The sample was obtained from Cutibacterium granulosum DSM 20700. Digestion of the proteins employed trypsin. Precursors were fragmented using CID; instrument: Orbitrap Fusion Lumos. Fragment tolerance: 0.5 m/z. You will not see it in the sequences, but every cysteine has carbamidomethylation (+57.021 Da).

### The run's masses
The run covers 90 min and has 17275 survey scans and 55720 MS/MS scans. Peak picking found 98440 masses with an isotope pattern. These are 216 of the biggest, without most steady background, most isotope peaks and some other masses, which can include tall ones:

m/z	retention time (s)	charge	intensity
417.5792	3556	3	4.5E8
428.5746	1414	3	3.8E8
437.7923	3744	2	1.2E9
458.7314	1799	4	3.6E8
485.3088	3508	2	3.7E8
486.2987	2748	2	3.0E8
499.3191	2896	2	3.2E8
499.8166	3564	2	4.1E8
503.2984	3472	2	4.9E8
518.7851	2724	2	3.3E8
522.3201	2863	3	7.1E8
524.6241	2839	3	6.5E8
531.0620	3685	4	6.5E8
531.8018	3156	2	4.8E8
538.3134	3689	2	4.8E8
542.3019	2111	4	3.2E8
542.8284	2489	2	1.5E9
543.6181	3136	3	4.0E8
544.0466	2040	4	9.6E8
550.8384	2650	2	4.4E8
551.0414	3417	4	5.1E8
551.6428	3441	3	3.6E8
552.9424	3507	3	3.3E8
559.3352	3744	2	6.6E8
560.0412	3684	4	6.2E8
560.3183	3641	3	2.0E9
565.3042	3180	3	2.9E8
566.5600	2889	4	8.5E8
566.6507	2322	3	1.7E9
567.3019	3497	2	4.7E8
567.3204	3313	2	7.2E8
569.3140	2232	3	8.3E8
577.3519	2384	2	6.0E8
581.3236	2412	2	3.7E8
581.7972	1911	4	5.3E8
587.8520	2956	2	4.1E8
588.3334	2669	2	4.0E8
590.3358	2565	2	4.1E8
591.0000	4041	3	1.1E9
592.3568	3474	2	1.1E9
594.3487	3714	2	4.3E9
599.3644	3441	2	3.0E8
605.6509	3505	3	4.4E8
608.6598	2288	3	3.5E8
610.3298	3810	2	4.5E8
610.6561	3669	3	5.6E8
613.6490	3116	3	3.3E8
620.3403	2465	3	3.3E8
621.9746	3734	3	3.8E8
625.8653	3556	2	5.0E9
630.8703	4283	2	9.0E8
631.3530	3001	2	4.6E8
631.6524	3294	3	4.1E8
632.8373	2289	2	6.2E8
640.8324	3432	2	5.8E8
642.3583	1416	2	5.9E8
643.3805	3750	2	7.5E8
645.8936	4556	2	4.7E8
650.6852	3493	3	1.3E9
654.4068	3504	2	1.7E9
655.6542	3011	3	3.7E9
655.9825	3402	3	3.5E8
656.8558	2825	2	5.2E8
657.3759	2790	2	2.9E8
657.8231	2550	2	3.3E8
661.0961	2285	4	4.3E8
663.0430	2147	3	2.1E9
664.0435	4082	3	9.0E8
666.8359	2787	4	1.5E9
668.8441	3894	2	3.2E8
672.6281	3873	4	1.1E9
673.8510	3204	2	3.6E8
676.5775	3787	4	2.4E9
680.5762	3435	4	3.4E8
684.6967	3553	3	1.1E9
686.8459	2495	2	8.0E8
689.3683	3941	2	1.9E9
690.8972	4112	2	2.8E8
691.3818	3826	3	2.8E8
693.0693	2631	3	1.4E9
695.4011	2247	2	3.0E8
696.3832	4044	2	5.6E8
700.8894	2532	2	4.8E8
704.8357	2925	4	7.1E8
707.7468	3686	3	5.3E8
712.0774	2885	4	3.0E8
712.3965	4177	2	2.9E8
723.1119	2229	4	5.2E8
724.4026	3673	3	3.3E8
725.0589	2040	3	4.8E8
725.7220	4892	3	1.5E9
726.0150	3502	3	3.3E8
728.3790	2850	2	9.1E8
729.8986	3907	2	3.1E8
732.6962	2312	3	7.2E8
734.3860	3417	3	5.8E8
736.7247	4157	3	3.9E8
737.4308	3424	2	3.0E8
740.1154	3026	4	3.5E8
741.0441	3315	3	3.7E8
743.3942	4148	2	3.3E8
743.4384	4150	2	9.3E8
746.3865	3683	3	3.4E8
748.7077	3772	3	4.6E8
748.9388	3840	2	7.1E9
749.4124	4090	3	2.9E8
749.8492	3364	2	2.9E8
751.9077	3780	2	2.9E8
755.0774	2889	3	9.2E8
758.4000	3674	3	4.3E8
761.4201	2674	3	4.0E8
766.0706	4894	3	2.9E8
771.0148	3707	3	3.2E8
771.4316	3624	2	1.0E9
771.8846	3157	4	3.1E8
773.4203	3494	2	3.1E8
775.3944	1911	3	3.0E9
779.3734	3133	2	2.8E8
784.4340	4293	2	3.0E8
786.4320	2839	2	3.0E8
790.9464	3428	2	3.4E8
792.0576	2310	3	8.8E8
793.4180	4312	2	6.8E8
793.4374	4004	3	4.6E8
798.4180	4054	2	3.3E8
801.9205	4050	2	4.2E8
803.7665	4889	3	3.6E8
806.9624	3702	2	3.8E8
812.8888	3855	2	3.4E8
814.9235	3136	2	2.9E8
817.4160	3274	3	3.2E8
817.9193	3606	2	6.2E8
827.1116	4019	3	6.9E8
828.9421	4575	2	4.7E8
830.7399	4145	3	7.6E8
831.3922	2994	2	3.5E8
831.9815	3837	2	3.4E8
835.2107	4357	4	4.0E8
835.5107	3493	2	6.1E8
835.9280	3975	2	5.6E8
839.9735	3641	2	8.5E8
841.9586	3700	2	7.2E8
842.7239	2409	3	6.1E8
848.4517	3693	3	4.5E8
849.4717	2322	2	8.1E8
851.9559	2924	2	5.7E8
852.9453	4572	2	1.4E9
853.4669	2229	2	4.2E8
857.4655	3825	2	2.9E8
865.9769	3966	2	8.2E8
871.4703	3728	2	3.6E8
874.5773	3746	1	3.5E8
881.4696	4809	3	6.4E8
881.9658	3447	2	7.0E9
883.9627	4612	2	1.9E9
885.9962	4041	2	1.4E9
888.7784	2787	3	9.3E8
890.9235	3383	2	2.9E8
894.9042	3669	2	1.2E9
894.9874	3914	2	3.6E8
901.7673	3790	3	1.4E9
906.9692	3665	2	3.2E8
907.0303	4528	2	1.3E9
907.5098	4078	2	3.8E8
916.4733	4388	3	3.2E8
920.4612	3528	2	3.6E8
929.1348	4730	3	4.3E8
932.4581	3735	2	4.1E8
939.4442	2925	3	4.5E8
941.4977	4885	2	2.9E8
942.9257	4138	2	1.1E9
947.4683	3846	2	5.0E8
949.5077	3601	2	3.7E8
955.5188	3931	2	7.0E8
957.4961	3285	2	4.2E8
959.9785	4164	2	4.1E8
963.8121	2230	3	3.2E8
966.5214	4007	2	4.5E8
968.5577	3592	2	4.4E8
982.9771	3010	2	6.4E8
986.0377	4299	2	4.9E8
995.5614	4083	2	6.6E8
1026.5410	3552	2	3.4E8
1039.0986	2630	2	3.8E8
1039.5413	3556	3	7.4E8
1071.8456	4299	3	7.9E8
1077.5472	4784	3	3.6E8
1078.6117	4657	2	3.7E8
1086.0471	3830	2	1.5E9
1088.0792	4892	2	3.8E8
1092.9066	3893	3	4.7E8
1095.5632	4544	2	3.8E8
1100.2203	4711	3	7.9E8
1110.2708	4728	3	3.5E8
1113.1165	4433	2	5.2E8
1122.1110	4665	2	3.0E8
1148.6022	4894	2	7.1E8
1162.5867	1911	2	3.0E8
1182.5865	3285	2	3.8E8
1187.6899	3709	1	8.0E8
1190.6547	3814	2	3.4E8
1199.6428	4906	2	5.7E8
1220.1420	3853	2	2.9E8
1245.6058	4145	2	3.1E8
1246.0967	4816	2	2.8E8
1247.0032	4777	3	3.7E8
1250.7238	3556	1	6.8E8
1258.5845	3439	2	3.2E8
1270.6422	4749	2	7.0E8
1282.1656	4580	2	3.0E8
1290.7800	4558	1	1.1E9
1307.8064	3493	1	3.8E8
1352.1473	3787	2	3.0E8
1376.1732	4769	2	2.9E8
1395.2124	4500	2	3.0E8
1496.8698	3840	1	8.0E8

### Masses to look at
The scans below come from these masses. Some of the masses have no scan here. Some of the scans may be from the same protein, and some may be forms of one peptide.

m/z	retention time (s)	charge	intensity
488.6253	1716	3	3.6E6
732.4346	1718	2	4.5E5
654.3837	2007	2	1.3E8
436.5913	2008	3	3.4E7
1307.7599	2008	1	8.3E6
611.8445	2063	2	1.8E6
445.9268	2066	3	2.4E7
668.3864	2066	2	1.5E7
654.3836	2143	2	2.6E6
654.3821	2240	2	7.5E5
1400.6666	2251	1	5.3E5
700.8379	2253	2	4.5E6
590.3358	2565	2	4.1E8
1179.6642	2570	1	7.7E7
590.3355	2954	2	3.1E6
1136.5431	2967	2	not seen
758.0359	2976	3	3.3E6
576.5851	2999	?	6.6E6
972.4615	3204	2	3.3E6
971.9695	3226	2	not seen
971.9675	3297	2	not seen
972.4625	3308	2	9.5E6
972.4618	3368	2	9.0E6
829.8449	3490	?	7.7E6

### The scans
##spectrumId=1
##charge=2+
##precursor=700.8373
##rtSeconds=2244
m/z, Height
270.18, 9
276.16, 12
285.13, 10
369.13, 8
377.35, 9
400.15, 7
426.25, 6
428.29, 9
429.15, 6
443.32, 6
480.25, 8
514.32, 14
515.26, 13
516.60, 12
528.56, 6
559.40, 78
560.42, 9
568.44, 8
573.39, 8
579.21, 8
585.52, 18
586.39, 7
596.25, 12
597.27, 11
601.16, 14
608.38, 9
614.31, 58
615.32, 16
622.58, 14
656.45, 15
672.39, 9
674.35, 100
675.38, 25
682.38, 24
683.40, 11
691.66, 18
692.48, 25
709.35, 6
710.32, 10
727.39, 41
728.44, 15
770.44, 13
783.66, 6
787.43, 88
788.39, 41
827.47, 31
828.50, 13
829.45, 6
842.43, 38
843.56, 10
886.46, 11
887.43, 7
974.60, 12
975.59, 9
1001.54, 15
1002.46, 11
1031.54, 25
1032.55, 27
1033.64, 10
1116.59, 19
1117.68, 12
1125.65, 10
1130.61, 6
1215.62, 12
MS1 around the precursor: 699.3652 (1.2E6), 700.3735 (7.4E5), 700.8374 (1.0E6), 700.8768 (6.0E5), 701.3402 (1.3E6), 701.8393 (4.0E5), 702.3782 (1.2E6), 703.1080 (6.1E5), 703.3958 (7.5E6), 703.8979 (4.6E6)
Match: GQVDDVIDPADTR
Certainty: 99%
Next best: n/a
Ion assignments:
276.16 y2
559.40 y5
674.35 y6
787.43 y7
886.46 y8
1001.54 y9
1116.59 y10
1215.62 y11
608.38 y11^2
672.39 y12^2
285.13 b3
400.15 b4
515.26 b5
614.31 b6
727.39 b7
842.43 b8
1125.65 b11
770.44 y7-NH3
596.25 b6-H2O
709.35 b7-H2O
710.32 b7-NH3
560.42 y5 isotope
615.32 b6 isotope
675.38 y6 isotope
728.44 b7 isotope
788.39 y7 isotope
843.56 b8 isotope
887.43 y8 isotope
1002.46 y9 isotope
1117.68 y10 isotope

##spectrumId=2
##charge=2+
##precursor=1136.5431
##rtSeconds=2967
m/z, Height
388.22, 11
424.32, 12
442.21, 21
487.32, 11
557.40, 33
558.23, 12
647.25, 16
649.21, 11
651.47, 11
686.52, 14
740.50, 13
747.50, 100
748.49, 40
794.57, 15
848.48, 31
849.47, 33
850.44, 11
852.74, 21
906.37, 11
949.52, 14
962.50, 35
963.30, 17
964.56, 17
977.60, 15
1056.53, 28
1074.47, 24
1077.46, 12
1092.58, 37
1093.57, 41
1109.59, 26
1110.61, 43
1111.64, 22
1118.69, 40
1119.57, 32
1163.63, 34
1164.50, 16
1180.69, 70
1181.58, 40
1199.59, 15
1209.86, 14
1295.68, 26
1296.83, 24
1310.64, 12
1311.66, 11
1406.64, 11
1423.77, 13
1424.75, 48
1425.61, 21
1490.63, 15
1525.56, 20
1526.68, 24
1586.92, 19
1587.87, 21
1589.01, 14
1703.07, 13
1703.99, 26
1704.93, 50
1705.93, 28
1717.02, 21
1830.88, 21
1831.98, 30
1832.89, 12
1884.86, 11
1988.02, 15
Match: AEKIDEYQN[+0.9840]AFNTPYVAAAR
Certainty: 80%
Next best: AEKIDEYQNAFN[+0.9840]TPYVAAAR (5%)
Ion assignments for the leading candidate:
388.22 y4
487.32 y5
747.50 y7
848.48 y8
962.50 y9
1109.59 y10
1180.69 y11
1295.68 y12
1423.77 y13
1586.92 y14
1830.88 y16
442.21 b4
557.40 b5
686.52 b6
849.47 b7
977.60 b8
1092.58 b9
1163.63 b10
1310.64 b11
1424.75 b12
1884.86 b16
424.32 b4-H2O
1074.47 b9-H2O
1406.64 b12-H2O
949.52 a8
558.23 b5 isotope
748.49 y7 isotope
850.44 b7 isotope
1164.50 b10 isotope
1181.58 y11 isotope
1296.83 y12 isotope
1311.66 b11 isotope
1425.61 b12 isotope
1587.87 y14 isotope

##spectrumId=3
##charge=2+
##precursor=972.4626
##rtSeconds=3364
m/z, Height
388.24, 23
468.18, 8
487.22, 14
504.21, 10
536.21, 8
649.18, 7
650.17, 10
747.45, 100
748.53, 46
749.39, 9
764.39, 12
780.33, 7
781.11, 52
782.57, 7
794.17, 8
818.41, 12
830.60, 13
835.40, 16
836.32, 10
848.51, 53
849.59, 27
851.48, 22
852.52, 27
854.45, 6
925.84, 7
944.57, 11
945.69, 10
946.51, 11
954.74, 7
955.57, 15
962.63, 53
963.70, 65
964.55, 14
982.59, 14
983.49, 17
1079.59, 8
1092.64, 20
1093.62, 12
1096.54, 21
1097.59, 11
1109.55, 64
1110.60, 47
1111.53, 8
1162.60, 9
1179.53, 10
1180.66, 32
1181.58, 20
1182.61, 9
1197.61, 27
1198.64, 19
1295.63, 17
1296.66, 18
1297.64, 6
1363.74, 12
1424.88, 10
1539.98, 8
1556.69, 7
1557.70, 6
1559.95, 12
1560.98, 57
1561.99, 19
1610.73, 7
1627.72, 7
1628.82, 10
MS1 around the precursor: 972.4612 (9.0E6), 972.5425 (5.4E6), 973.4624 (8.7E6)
Match: IDEYQN[+0.9840]AFNTPYVAAAR
Certainty: 95%
Next best: n/a
Ion assignments:
388.24 y4
487.22 y5
747.45 y7
848.51 y8
962.63 y9
1109.55 y10
1180.66 y11
1295.63 y12
794.17 y14^2
649.18 b5
764.39 b6
835.40 b7
982.59 b8
1096.54 b9
1197.61 b10
1556.69 b13
1627.72 b14
944.57 y9-H2O
1092.64 y10-NH3
1162.60 y11-H2O
504.21 b4-NH3
818.41 b7-NH3
1179.53 b10-H2O
1610.73 b14-NH3
963.70 prec-H2O^2
748.53 y7 isotope
836.32 b7 isotope
849.59 y8 isotope
1093.62 y10-NH3 isotope
1097.59 b9 isotope
1110.60 y10 isotope
1181.58 y11 isotope
1198.64 b10 isotope
1557.70 b13 isotope

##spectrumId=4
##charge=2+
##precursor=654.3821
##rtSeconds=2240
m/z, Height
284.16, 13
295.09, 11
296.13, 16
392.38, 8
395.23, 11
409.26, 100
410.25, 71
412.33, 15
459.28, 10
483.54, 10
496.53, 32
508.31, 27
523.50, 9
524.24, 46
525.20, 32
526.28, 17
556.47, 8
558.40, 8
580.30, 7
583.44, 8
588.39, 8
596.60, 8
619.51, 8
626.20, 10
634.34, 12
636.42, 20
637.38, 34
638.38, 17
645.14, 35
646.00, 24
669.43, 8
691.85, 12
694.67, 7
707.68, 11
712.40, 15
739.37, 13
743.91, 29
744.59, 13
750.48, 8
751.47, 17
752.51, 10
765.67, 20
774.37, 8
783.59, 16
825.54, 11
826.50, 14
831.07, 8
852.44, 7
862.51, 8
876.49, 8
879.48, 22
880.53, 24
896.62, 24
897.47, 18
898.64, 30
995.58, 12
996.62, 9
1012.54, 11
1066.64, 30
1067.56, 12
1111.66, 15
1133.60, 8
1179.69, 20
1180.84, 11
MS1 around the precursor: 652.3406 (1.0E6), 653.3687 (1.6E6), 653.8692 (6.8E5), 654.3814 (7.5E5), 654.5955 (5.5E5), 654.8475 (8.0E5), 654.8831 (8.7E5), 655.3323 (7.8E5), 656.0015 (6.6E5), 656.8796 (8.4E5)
Match: KLAVALETYATK
Certainty: 99%
Next best: n/a
Ion assignments:
583.44 y5
712.40 y6
825.54 y7
896.62 y8
995.58 y9
1066.64 y10
1179.69 y11
412.33 b4
483.54 b5
596.60 b6
826.50 b8
879.48 y8-NH3
296.13 b3-NH3
395.23 b4-NH3
1133.60 a11
645.14 prec-H2O^2
897.47 y8 isotope
996.62 y9 isotope
1067.56 y10 isotope
1180.84 y11 isotope

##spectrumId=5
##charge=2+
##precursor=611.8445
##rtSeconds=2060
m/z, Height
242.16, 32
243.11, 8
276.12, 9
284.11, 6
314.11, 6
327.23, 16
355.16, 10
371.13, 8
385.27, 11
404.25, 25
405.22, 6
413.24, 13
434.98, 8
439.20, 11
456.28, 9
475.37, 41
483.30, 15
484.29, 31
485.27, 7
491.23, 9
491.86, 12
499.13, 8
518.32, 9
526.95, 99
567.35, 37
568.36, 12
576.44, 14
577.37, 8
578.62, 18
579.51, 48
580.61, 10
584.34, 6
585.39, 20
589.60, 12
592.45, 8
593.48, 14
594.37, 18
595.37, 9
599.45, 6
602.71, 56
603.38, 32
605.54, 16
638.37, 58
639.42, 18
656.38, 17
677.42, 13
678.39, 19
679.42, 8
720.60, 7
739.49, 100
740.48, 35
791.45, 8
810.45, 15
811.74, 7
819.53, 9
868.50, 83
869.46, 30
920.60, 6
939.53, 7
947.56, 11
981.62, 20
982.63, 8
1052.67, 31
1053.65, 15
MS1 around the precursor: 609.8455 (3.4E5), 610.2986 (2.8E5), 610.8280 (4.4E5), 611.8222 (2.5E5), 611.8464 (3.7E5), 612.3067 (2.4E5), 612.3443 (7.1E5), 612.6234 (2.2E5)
Match: AVALETYATKR
Certainty: 99%
Next best: n/a
Ion assignments:
404.25 y3
475.37 y4
638.37 y5
739.49 y6
868.50 y7
434.98 y7^2
981.62 y8
491.23 y8^2
1052.67 y9
526.95 y9^2
576.44 y10^2
242.16 b3
355.16 b4
484.29 b5
585.39 b6
819.53 b8
920.60 b9
327.23 a4
456.28 a5
791.45 a8
567.35 b6-H2O or y10-H2O^2
602.71 prec-H2O^2
405.22 y3 isotope
485.27 b5 isotope
639.42 y5 isotope
740.48 y6 isotope
869.46 y7 isotope
982.63 y8 isotope
1053.65 y9 isotope

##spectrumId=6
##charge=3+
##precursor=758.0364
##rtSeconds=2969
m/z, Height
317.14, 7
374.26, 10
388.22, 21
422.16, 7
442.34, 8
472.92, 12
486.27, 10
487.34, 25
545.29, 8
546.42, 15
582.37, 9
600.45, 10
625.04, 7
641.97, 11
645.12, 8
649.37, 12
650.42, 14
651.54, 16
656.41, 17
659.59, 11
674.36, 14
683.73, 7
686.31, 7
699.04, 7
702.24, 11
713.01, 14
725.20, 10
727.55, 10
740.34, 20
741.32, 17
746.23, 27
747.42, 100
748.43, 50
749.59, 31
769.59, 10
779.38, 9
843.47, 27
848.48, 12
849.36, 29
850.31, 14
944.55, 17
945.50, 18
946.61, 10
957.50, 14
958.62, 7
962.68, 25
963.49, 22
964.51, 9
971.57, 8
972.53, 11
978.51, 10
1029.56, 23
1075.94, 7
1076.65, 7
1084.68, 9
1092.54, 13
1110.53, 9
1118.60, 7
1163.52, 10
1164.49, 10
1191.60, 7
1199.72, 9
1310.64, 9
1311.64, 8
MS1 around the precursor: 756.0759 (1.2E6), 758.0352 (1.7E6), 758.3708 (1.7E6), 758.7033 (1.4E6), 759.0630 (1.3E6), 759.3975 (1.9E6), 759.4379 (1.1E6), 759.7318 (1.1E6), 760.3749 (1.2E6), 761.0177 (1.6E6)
Relative to scan 3, this peptide measures about 328.18 Da heavier. The peaks in common include that scan's y4, y5, y7, y8 and y9. Moved by the same mass: that scan's b6 to 1092.54 (b9 here), b7 to 1163.52 (b10 here), b8 to 1310.64 (b11 here).
Match: AEKIDEYQN[+0.9840]AFNTPYVAAAR
Certainty: 55%
Next best: AEKIDEYQ[+0.9840]NAFNTPYVAAAR (40%)
Ion assignments for the leading candidate:
317.14 y3
388.22 y4
487.34 y5
650.42 y6
747.42 y7
374.26 y7^2
848.48 y8
962.68 y9
972.53 y17^2
442.34 b4
686.31 b6
849.36 b7
1092.54 b9
1163.52 b10
1310.64 b11
713.01 b12^2
978.51 b17^2
944.55 y9-H2O
945.50 y9-NH3
748.43 y7 isotope
850.31 b7 isotope
946.61 y9-NH3 isotope
1311.64 b11 isotope

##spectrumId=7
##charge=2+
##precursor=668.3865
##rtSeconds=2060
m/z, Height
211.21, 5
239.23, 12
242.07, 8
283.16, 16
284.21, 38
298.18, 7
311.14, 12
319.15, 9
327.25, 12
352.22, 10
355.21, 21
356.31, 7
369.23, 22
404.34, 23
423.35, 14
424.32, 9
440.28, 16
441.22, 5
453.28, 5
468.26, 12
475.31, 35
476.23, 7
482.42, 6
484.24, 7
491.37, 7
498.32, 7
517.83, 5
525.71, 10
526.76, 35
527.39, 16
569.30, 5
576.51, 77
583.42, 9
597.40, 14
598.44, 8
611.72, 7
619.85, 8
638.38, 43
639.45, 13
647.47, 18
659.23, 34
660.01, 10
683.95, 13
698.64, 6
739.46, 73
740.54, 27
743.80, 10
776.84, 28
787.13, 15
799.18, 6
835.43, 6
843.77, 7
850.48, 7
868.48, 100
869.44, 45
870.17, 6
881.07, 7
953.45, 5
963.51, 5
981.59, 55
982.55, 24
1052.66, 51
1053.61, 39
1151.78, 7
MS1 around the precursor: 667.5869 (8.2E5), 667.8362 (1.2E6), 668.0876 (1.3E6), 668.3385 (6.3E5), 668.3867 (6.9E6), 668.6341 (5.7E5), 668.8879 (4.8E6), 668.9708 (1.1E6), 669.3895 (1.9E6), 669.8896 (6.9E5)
Relative to scan 5, the neutral mass is about 113.08 Da heavier. Recurring here: scan 5's y5, y6, y7, y8, y8^2, y9, y9^2 and y10^2. Shifted by that mass: that scan's b3 to 355.21 (b4 here), b4 to 468.26 (b5 here), b5 to 597.40 (b6 here).
Match: LAVALETYATKR
Certainty: 99%
Next best: n/a
Ion assignments:
404.34 y3
475.31 y4
638.38 y5
739.46 y6
868.48 y7
981.59 y8
491.37 y8^2
1052.66 y9
526.76 y9^2
1151.78 y10
576.51 y10^2
284.21 b3
355.21 b4
468.26 b5
597.40 b6
850.48 y7-H2O
963.51 y8-H2O
482.42 y8-H2O^2
327.25 a4
440.28 a5
569.30 a6
659.23 prec-H2O^2
356.31 b4 isotope
476.23 y4 isotope
639.45 y5 isotope
740.54 y6 isotope
869.44 y7 isotope
982.55 y8 isotope
1053.61 y9 isotope

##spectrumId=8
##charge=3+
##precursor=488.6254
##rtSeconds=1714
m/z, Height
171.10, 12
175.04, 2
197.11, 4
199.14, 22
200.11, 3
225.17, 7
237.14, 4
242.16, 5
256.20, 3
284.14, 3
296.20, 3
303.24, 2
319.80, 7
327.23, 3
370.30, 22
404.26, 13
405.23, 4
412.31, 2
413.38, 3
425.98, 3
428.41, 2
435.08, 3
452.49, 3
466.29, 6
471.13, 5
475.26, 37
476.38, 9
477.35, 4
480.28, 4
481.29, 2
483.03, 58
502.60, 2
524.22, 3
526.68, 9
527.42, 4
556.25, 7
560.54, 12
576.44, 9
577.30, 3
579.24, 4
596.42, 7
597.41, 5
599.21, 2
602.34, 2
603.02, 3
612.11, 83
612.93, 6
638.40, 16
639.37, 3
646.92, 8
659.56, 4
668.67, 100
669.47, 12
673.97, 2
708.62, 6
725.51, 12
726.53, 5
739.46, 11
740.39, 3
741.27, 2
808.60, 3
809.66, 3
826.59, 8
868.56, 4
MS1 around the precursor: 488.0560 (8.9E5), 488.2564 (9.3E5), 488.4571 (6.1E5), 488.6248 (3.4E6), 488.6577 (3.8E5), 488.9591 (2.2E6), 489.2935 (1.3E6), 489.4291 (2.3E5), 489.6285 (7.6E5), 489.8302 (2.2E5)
Against scan 7, this peptide measures about 128.10 Da heavier. The peaks in common include scan 7's y3, y4, y5, y6, y7, y9^2 and y10^2. Moved by the same mass: scan 7's b3 to 412.31 (b4 here), b5 to 596.42 (b6 here), b6 to 725.51 (b7 here).
Match: KLAVALETYATKR
Certainty: 99%
Next best: n/a
Ion assignments:
175.04 y1
303.24 y2
404.26 y3
475.26 y4
638.40 y5
739.46 y6
370.30 y6^2
868.56 y7
526.68 y9^2
576.44 y10^2
612.11 y11^2
668.67 y12^2
242.16 b2
412.31 b4
596.42 b6
725.51 b7
826.59 b8
225.17 b2-NH3
296.20 b3-NH3
466.29 b5-NH3
483.03 prec-H2O^3
405.23 y3 isotope
476.38 y4 isotope
639.37 y5 isotope
726.53 b7 isotope
740.39 y6 isotope

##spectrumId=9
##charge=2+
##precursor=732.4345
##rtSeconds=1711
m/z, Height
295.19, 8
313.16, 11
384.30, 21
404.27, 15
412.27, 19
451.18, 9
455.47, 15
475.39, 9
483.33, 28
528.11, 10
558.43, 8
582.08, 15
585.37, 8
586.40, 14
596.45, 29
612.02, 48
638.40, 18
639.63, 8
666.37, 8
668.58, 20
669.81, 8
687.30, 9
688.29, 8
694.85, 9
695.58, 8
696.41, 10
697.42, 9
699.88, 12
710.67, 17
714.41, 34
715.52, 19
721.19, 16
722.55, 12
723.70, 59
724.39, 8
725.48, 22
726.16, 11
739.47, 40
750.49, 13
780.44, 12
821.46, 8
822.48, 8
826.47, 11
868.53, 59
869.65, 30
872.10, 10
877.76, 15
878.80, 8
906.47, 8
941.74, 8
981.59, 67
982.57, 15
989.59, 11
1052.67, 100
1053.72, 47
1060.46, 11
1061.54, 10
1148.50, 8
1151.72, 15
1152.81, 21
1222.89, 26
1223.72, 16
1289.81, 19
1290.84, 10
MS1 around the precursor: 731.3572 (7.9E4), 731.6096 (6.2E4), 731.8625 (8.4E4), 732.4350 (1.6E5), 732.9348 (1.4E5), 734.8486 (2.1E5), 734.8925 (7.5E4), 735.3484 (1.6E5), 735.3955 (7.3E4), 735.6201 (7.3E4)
The same neutral mass as scan 8, in a different charge state and at about the same time. Recurring here: that scan's b8, y3, y4, y5, y6, y7, y11^2 and y12^2.
Match: KLAVALETYATKR
Certainty: 99%
Next best: n/a
Ion assignments:
404.27 y3
475.39 y4
638.40 y5
739.47 y6
868.53 y7
981.59 y8
1052.67 y9
1151.72 y10
612.02 y11^2
668.58 y12^2
313.16 b3
412.27 b4
483.33 b5
596.45 b6
725.48 b7
826.47 b8
989.59 b9
1289.81 b12
295.19 b3-H2O
384.30 a4
455.47 a5
723.70 prec-H2O^2
724.39 prec-NH3^2
869.65 y7 isotope
982.57 y8 isotope
1053.72 y9 isotope
1290.84 b12 isotope

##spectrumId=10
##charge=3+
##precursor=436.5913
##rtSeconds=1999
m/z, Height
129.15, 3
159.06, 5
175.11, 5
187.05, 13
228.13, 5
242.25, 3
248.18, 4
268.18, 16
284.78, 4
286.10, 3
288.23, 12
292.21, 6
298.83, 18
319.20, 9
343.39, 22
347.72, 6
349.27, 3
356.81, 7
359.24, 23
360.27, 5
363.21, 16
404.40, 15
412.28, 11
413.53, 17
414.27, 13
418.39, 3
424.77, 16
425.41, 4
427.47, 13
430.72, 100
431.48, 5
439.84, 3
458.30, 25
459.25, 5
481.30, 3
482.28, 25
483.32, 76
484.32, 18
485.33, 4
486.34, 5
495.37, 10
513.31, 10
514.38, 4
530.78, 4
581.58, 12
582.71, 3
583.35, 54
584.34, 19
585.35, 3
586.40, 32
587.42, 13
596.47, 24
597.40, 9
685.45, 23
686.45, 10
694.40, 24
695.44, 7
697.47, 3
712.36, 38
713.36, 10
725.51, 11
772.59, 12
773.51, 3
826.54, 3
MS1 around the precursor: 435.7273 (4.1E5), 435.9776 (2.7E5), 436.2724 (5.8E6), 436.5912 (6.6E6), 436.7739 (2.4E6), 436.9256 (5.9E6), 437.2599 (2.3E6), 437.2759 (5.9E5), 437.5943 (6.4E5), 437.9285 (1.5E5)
The same neutral mass as scan 4, in a different charge state, but 4 min earlier. Recurring here: scan 4's b4, b5, b6, b8, y5 and y6.
Match: KLAVALETYATK
Certainty: 99%
Next best: n/a
Ion assignments:
248.18 y2
319.20 y3
482.28 y4
583.35 y5
292.21 y5^2
712.36 y6
356.81 y6^2
242.25 b2
412.28 b4
483.32 b5
596.47 b6
298.83 b6^2
725.51 b7
363.21 b7^2
826.54 b8
495.37 b9^2
530.78 b10^2
129.15 y1-H2O
694.40 y6-H2O
404.40 y7-H2O^2
486.34 b9-H2O^2
413.53 y7^2 or b8^2
581.58 b11^2 or y11-H2O^2
430.72 prec-H2O^3
484.32 b5 isotope
584.34 y5 isotope
597.40 b6 isotope
695.44 y6-H2O isotope
713.36 y6 isotope

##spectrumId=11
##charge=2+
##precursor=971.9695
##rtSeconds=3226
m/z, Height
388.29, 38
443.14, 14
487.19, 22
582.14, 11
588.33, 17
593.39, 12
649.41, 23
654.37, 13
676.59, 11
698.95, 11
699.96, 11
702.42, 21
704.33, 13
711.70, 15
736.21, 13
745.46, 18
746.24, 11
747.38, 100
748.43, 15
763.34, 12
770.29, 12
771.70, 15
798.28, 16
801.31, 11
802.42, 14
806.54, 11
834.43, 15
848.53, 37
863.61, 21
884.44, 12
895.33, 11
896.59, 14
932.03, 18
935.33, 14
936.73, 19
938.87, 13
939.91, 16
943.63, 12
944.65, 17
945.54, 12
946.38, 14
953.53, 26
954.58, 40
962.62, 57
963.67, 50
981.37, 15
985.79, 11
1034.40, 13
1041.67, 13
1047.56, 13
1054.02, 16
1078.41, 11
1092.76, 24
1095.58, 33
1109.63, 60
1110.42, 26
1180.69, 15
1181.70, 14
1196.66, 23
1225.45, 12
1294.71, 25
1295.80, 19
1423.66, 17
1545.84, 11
Against scan 3, the neutral mass is about 0.99 Da lighter. The peaks in common include that scan's b5, y4, y5, y7, y8, y9, y10 and y11.
Match: IDEYQNAFNTPYVAAAR
Certainty: 99%
Next best: n/a
Ion assignments:
388.29 y4
487.19 y5
747.38 y7
848.53 y8
962.62 y9
1109.63 y10
1180.69 y11
1294.71 y12
649.41 b5
763.34 b6
834.43 b7
981.37 b8
1095.58 b9
1196.66 b10
745.46 b6-H2O
1078.41 b9-NH3
806.54 a7
748.43 y7 isotope
1295.80 y12 isotope

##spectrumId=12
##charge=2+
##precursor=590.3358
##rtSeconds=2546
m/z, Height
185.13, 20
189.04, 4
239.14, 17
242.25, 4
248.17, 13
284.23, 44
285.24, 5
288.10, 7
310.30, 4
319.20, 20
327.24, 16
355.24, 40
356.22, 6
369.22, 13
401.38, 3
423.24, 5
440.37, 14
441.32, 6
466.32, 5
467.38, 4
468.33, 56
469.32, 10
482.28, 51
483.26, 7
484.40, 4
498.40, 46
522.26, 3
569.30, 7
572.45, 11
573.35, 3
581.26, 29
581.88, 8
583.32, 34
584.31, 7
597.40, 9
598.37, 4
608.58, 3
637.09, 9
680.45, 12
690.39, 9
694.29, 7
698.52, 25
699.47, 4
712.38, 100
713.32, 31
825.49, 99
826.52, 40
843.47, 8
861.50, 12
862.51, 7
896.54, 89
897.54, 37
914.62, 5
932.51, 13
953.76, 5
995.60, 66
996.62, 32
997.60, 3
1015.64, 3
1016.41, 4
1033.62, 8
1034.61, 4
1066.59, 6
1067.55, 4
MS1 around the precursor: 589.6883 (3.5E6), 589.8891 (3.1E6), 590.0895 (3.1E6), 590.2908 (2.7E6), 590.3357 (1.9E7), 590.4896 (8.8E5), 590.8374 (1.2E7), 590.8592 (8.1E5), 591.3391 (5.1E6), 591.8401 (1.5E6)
Compared with scan 4, this peptide measures about 128.09 Da lighter. Recurring here: scan 4's y5, y6, y7, y8, y9 and y10. Moved by the same mass: scan 4's b4 to 284.23 (b3 here), b5 to 355.24 (b4 here), b6 to 468.33 (b5 here), b8 to 698.52 (b7 here).
Match: LAVALETYATK
Certainty: 99%
Next best: n/a
Ion assignments:
248.17 y2
319.20 y3
482.28 y4
583.32 y5
712.38 y6
825.49 y7
896.54 y8
995.60 y9
498.40 y9^2
1066.59 y10
185.13 b2
284.23 b3
355.24 b4
468.33 b5
597.40 b6
698.52 b7
861.50 b8
932.51 b9
1033.62 b10
694.29 y6-H2O
680.45 b7-H2O
843.47 b8-H2O
914.62 b9-H2O
1015.64 b10-H2O
327.24 a4
581.26 prec-H2O^2
356.22 b4 isotope
469.32 b5 isotope
483.26 y4 isotope
584.31 y5 isotope
598.37 b6 isotope
699.47 b7 isotope
713.32 y6 isotope
826.52 y7 isotope
862.51 b8 isotope
897.54 y8 isotope
996.62 y9 isotope
1034.61 b10 isotope
1067.55 y10 isotope

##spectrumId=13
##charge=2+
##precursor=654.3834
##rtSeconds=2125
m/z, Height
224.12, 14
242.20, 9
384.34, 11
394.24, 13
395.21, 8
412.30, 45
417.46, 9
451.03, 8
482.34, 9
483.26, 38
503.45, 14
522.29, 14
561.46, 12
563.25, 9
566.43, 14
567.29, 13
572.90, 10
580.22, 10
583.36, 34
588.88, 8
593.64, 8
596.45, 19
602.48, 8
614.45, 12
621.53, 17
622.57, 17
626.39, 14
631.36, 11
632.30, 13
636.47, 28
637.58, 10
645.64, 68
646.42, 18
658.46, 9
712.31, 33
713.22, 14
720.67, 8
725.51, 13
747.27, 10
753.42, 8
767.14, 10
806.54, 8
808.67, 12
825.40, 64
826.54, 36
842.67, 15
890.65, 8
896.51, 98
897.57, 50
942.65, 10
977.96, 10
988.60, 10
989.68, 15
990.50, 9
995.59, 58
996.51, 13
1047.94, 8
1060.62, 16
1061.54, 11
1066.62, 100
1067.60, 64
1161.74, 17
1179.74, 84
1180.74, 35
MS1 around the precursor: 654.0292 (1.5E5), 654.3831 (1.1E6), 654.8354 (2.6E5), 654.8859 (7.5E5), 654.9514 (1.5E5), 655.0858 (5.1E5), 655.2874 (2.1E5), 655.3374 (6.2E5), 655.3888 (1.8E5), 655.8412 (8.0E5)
Same neutral mass as scan 10, in a different charge state, but 2 min later. The peaks in common include scan 10's b2, b4, b5, b6, b7, y4, y5 and y6.
Match: KLAVALETYATK
Certainty: 99%
Next best: n/a
Ion assignments:
482.34 y4
583.36 y5
712.31 y6
825.40 y7
896.51 y8
995.59 y9
1066.62 y10
1179.74 y11
242.20 b2
412.30 b4
483.26 b5
596.45 b6
725.51 b7
989.68 b9
1060.62 b10
1161.74 b11
224.12 b2-H2O
394.24 b4-H2O
384.34 a4
645.64 prec-H2O^2
713.22 y6 isotope
897.57 y8 isotope
990.50 b9 isotope
996.51 y9 isotope
1061.54 b10 isotope
1067.60 y10 isotope
1180.74 y11 isotope

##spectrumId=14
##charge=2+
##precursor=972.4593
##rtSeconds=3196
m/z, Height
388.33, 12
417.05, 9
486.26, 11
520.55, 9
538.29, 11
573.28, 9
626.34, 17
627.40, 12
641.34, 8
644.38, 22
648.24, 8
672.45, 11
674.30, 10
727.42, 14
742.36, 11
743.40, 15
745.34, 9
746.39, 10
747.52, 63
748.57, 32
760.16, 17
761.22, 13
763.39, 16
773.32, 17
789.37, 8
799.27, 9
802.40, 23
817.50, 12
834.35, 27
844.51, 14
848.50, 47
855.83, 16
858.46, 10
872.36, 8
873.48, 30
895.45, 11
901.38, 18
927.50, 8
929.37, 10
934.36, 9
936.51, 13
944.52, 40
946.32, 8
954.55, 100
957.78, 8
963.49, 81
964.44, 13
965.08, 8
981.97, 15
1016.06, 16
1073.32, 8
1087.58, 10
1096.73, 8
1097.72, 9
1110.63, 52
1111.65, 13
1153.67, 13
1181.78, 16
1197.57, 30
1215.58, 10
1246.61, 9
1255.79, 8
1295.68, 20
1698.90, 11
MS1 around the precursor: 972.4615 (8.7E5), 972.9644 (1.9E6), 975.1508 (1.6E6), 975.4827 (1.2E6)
The same precursor as scan 3, but 3 min earlier. A modification may sit on another residue here, which would move the fragments between the two sites. Recurring here: that scan's b10, y4, y7, y8 and y12.
Match: IDEYQNAFN[+0.9840]TPYVAAAR
Certainty: 99%
Next best: n/a
Ion assignments:
388.33 y4
747.52 y7
848.50 y8
1110.63 y10
1181.78 y11
1295.68 y12
858.46 y15^2
763.39 b6
834.35 b7
1197.57 b10
1698.90 b15
745.34 b6-H2O
746.39 b6-NH3
748.57 y7 isotope
1111.65 y10 isotope

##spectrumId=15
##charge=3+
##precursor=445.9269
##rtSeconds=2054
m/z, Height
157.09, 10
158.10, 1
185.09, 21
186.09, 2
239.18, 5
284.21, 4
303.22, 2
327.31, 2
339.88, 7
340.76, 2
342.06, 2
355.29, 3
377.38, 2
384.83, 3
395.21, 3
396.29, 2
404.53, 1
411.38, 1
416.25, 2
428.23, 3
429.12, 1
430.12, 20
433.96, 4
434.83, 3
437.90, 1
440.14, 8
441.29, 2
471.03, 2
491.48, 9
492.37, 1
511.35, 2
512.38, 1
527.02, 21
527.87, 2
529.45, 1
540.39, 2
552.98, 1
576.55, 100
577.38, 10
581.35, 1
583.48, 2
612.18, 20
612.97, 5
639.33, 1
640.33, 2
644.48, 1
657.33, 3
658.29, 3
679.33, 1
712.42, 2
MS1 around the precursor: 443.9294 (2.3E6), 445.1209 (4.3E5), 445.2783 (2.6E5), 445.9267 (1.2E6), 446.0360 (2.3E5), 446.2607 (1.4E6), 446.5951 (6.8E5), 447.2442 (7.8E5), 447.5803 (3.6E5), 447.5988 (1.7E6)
The same neutral mass as scan 7, in a different charge state and at about the same time. Recurring here: that scan's b3, b4, y8^2, y9^2 and y10^2.
Match: LAVALETYATKR
Certainty: 99%
Next best: n/a
Ion assignments:
491.48 y8^2
527.02 y9^2
576.55 y10^2
612.18 y11^2
185.09 b2
284.21 b3
355.29 b4
157.09 a2 or y1-H2O
440.14 prec-H2O^3

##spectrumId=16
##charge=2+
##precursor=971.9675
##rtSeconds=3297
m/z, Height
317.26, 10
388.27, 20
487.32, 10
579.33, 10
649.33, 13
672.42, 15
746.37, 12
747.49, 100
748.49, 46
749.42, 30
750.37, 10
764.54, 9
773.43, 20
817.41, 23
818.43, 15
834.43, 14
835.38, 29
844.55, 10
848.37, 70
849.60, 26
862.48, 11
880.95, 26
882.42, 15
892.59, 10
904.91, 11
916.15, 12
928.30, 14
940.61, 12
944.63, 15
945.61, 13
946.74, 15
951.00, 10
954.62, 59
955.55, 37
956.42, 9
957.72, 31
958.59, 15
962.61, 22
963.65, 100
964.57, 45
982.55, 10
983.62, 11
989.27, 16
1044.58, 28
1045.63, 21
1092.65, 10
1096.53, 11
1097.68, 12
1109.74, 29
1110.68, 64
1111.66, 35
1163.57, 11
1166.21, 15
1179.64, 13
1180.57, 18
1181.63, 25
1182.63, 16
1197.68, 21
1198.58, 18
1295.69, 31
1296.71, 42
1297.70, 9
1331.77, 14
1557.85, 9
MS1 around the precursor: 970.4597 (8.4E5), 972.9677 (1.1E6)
Same precursor as scan 11. Shared peaks include that scan's b7, y4, y5, y7, y8, y9, y10 and y11.
Match: IDEYQNAFNTPYVAAAR
Certainty: 99%
Next best: n/a
Ion assignments:
317.26 y3
388.27 y4
487.32 y5
747.49 y7
848.37 y8
962.61 y9
1109.74 y10
1180.57 y11
649.33 b5
834.43 b7
1092.65 y10-NH3
746.37 b6-NH3
817.41 b7-NH3
1179.64 b10-NH3
748.49 y7 isotope
818.43 b7-NH3 isotope

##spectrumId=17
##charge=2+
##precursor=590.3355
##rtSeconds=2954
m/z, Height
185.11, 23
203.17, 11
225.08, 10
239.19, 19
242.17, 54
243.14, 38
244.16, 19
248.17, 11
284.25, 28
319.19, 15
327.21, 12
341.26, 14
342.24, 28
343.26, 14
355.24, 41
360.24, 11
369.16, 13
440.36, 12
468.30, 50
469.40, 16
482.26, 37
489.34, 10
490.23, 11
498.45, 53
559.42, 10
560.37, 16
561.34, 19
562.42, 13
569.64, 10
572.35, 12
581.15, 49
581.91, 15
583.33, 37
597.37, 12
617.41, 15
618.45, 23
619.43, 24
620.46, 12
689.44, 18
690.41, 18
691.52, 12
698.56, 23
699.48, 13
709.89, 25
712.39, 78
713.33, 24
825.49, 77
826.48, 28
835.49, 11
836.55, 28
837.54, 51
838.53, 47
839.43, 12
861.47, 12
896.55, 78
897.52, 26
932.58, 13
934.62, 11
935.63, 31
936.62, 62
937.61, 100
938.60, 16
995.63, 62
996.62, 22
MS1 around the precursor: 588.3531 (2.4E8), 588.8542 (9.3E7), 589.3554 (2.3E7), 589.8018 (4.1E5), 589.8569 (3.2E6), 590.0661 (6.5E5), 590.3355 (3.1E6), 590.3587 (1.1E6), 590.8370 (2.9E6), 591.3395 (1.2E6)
Same precursor as scan 12, but 7 min later. Shared peaks include that scan's y3, y4, y5, y6, y7, y8, y9 and y9^2.
Match: LAVALETYATK
Certainty: 99%
Next best: n/a
Ion assignments:
248.17 y2
319.19 y3
482.26 y4
583.33 y5
712.39 y6
825.49 y7
896.55 y8
995.63 y9
498.45 y9^2
185.11 b2
284.25 b3
355.24 b4
468.30 b5
597.37 b6
698.56 b7
861.47 b8
932.58 b9
327.21 a4
581.15 prec-H2O^2
469.40 b5 isotope
699.48 b7 isotope
713.33 y6 isotope
826.48 y7 isotope
897.52 y8 isotope
996.62 y9 isotope

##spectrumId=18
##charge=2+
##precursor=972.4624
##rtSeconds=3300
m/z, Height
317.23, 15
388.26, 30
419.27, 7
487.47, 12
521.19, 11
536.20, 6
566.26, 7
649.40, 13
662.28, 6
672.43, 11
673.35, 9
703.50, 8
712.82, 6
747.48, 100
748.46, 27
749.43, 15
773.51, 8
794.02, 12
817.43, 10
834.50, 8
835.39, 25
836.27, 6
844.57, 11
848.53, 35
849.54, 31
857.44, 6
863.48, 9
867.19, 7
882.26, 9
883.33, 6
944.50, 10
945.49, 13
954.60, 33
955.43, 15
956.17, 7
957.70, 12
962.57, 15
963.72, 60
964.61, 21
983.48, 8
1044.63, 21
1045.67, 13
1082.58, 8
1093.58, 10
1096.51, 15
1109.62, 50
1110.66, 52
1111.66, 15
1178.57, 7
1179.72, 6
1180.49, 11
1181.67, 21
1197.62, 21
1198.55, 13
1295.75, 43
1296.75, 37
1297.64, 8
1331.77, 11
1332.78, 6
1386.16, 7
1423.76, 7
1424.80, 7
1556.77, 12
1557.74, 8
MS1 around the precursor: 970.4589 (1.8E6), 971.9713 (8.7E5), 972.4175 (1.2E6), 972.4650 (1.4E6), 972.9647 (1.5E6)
The same precursor as scan 3. A modification may sit on another residue here, which would move the fragments between the two sites. Shared peaks include that scan's b10, b13, y4, y5, y7, y8, y12 and y14^2.
Match: IDEYQNAFN[+0.9840]TPYVAAAR
Certainty: 80%
Next best: n/a
Ion assignments:
317.23 y3
388.26 y4
487.47 y5
747.48 y7
848.53 y8
1110.66 y10
1181.67 y11
1295.75 y12
1423.76 y13
794.02 y14^2
521.19 b4
649.40 b5
834.50 b7
1096.51 b9
1197.62 b10
1556.77 b13
945.49 y9-H2O
1093.58 y10-NH3
703.50 y13-H2O^2
817.43 b7-NH3
1180.49 b10-NH3
963.72 prec-H2O^2
748.46 y7 isotope
1111.66 y10 isotope
1198.55 b10 isotope
1296.75 y12 isotope
1424.80 y13 isotope
1557.74 b13 isotope

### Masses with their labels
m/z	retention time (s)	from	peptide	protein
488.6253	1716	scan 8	KLAVALETYATKR	Methylmalonyl-CoA carboxyltransferase (U1EZ43)
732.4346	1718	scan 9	KLAVALETYATKR	Methylmalonyl-CoA carboxyltransferase (U1EZ43)
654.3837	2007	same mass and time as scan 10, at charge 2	KLAVALETYATK	Methylmalonyl-CoA carboxyltransferase (U1EZ43)
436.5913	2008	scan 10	KLAVALETYATK	Methylmalonyl-CoA carboxyltransferase (U1EZ43)
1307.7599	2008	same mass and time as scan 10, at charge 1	KLAVALETYATK	Methylmalonyl-CoA carboxyltransferase (U1EZ43)
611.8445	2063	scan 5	AVALETYATKR	Methylmalonyl-CoA carboxyltransferase (U1EZ43)
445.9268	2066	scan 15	LAVALETYATKR	Methylmalonyl-CoA carboxyltransferase (U1EZ43)
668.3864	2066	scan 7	LAVALETYATKR	Methylmalonyl-CoA carboxyltransferase (U1EZ43)
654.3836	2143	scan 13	KLAVALETYATK	Methylmalonyl-CoA carboxyltransferase (U1EZ43)
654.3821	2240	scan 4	KLAVALETYATK	Methylmalonyl-CoA carboxyltransferase (U1EZ43)
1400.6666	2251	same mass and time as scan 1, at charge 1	GQVDDVIDPADTR	Methylmalonyl-CoA carboxyltransferase (U1EZ43)
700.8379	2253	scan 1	GQVDDVIDPADTR	Methylmalonyl-CoA carboxyltransferase (U1EZ43)
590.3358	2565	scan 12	LAVALETYATK	Methylmalonyl-CoA carboxyltransferase (U1EZ43)
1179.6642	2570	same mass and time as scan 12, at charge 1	LAVALETYATK	Methylmalonyl-CoA carboxyltransferase (U1EZ43)
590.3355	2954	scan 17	LAVALETYATK	Methylmalonyl-CoA carboxyltransferase (U1EZ43)
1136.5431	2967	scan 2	AEKIDEYQN[+0.9840]AFNTPYVAAAR (site uncertain)	Methylmalonyl-CoA carboxyltransferase (U1EZ43)
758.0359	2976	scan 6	AEKIDEYQN[+0.9840]AFNTPYVAAAR (site uncertain)	Methylmalonyl-CoA carboxyltransferase (U1EZ43)
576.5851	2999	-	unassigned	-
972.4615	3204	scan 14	IDEYQNAFN[+0.9840]TPYVAAAR	Methylmalonyl-CoA carboxyltransferase (U1EZ43)
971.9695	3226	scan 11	IDEYQNAFNTPYVAAAR	Methylmalonyl-CoA carboxyltransferase (U1EZ43)
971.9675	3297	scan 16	IDEYQNAFNTPYVAAAR	Methylmalonyl-CoA carboxyltransferase (U1EZ43)
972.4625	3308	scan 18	IDEYQNAFN[+0.9840]TPYVAAAR (uncertain)	Methylmalonyl-CoA carboxyltransferase (U1EZ43), if the peptide is right
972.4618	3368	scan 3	IDEYQN[+0.9840]AFNTPYVAAAR	Methylmalonyl-CoA carboxyltransferase (U1EZ43)
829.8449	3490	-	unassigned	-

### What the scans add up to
- Scans 1, 2, 3, 4, 5, 6, 7, 8, 9, 10, 11, 12, 13, 14, 15, 16 and 17: 8 peptides of Methylmalonyl-CoA carboxyltransferase (H641_04588, U1EZ43). These scans cover residues 465-497 and 499-511 of its 524 residues. Scan 18 may belong here too.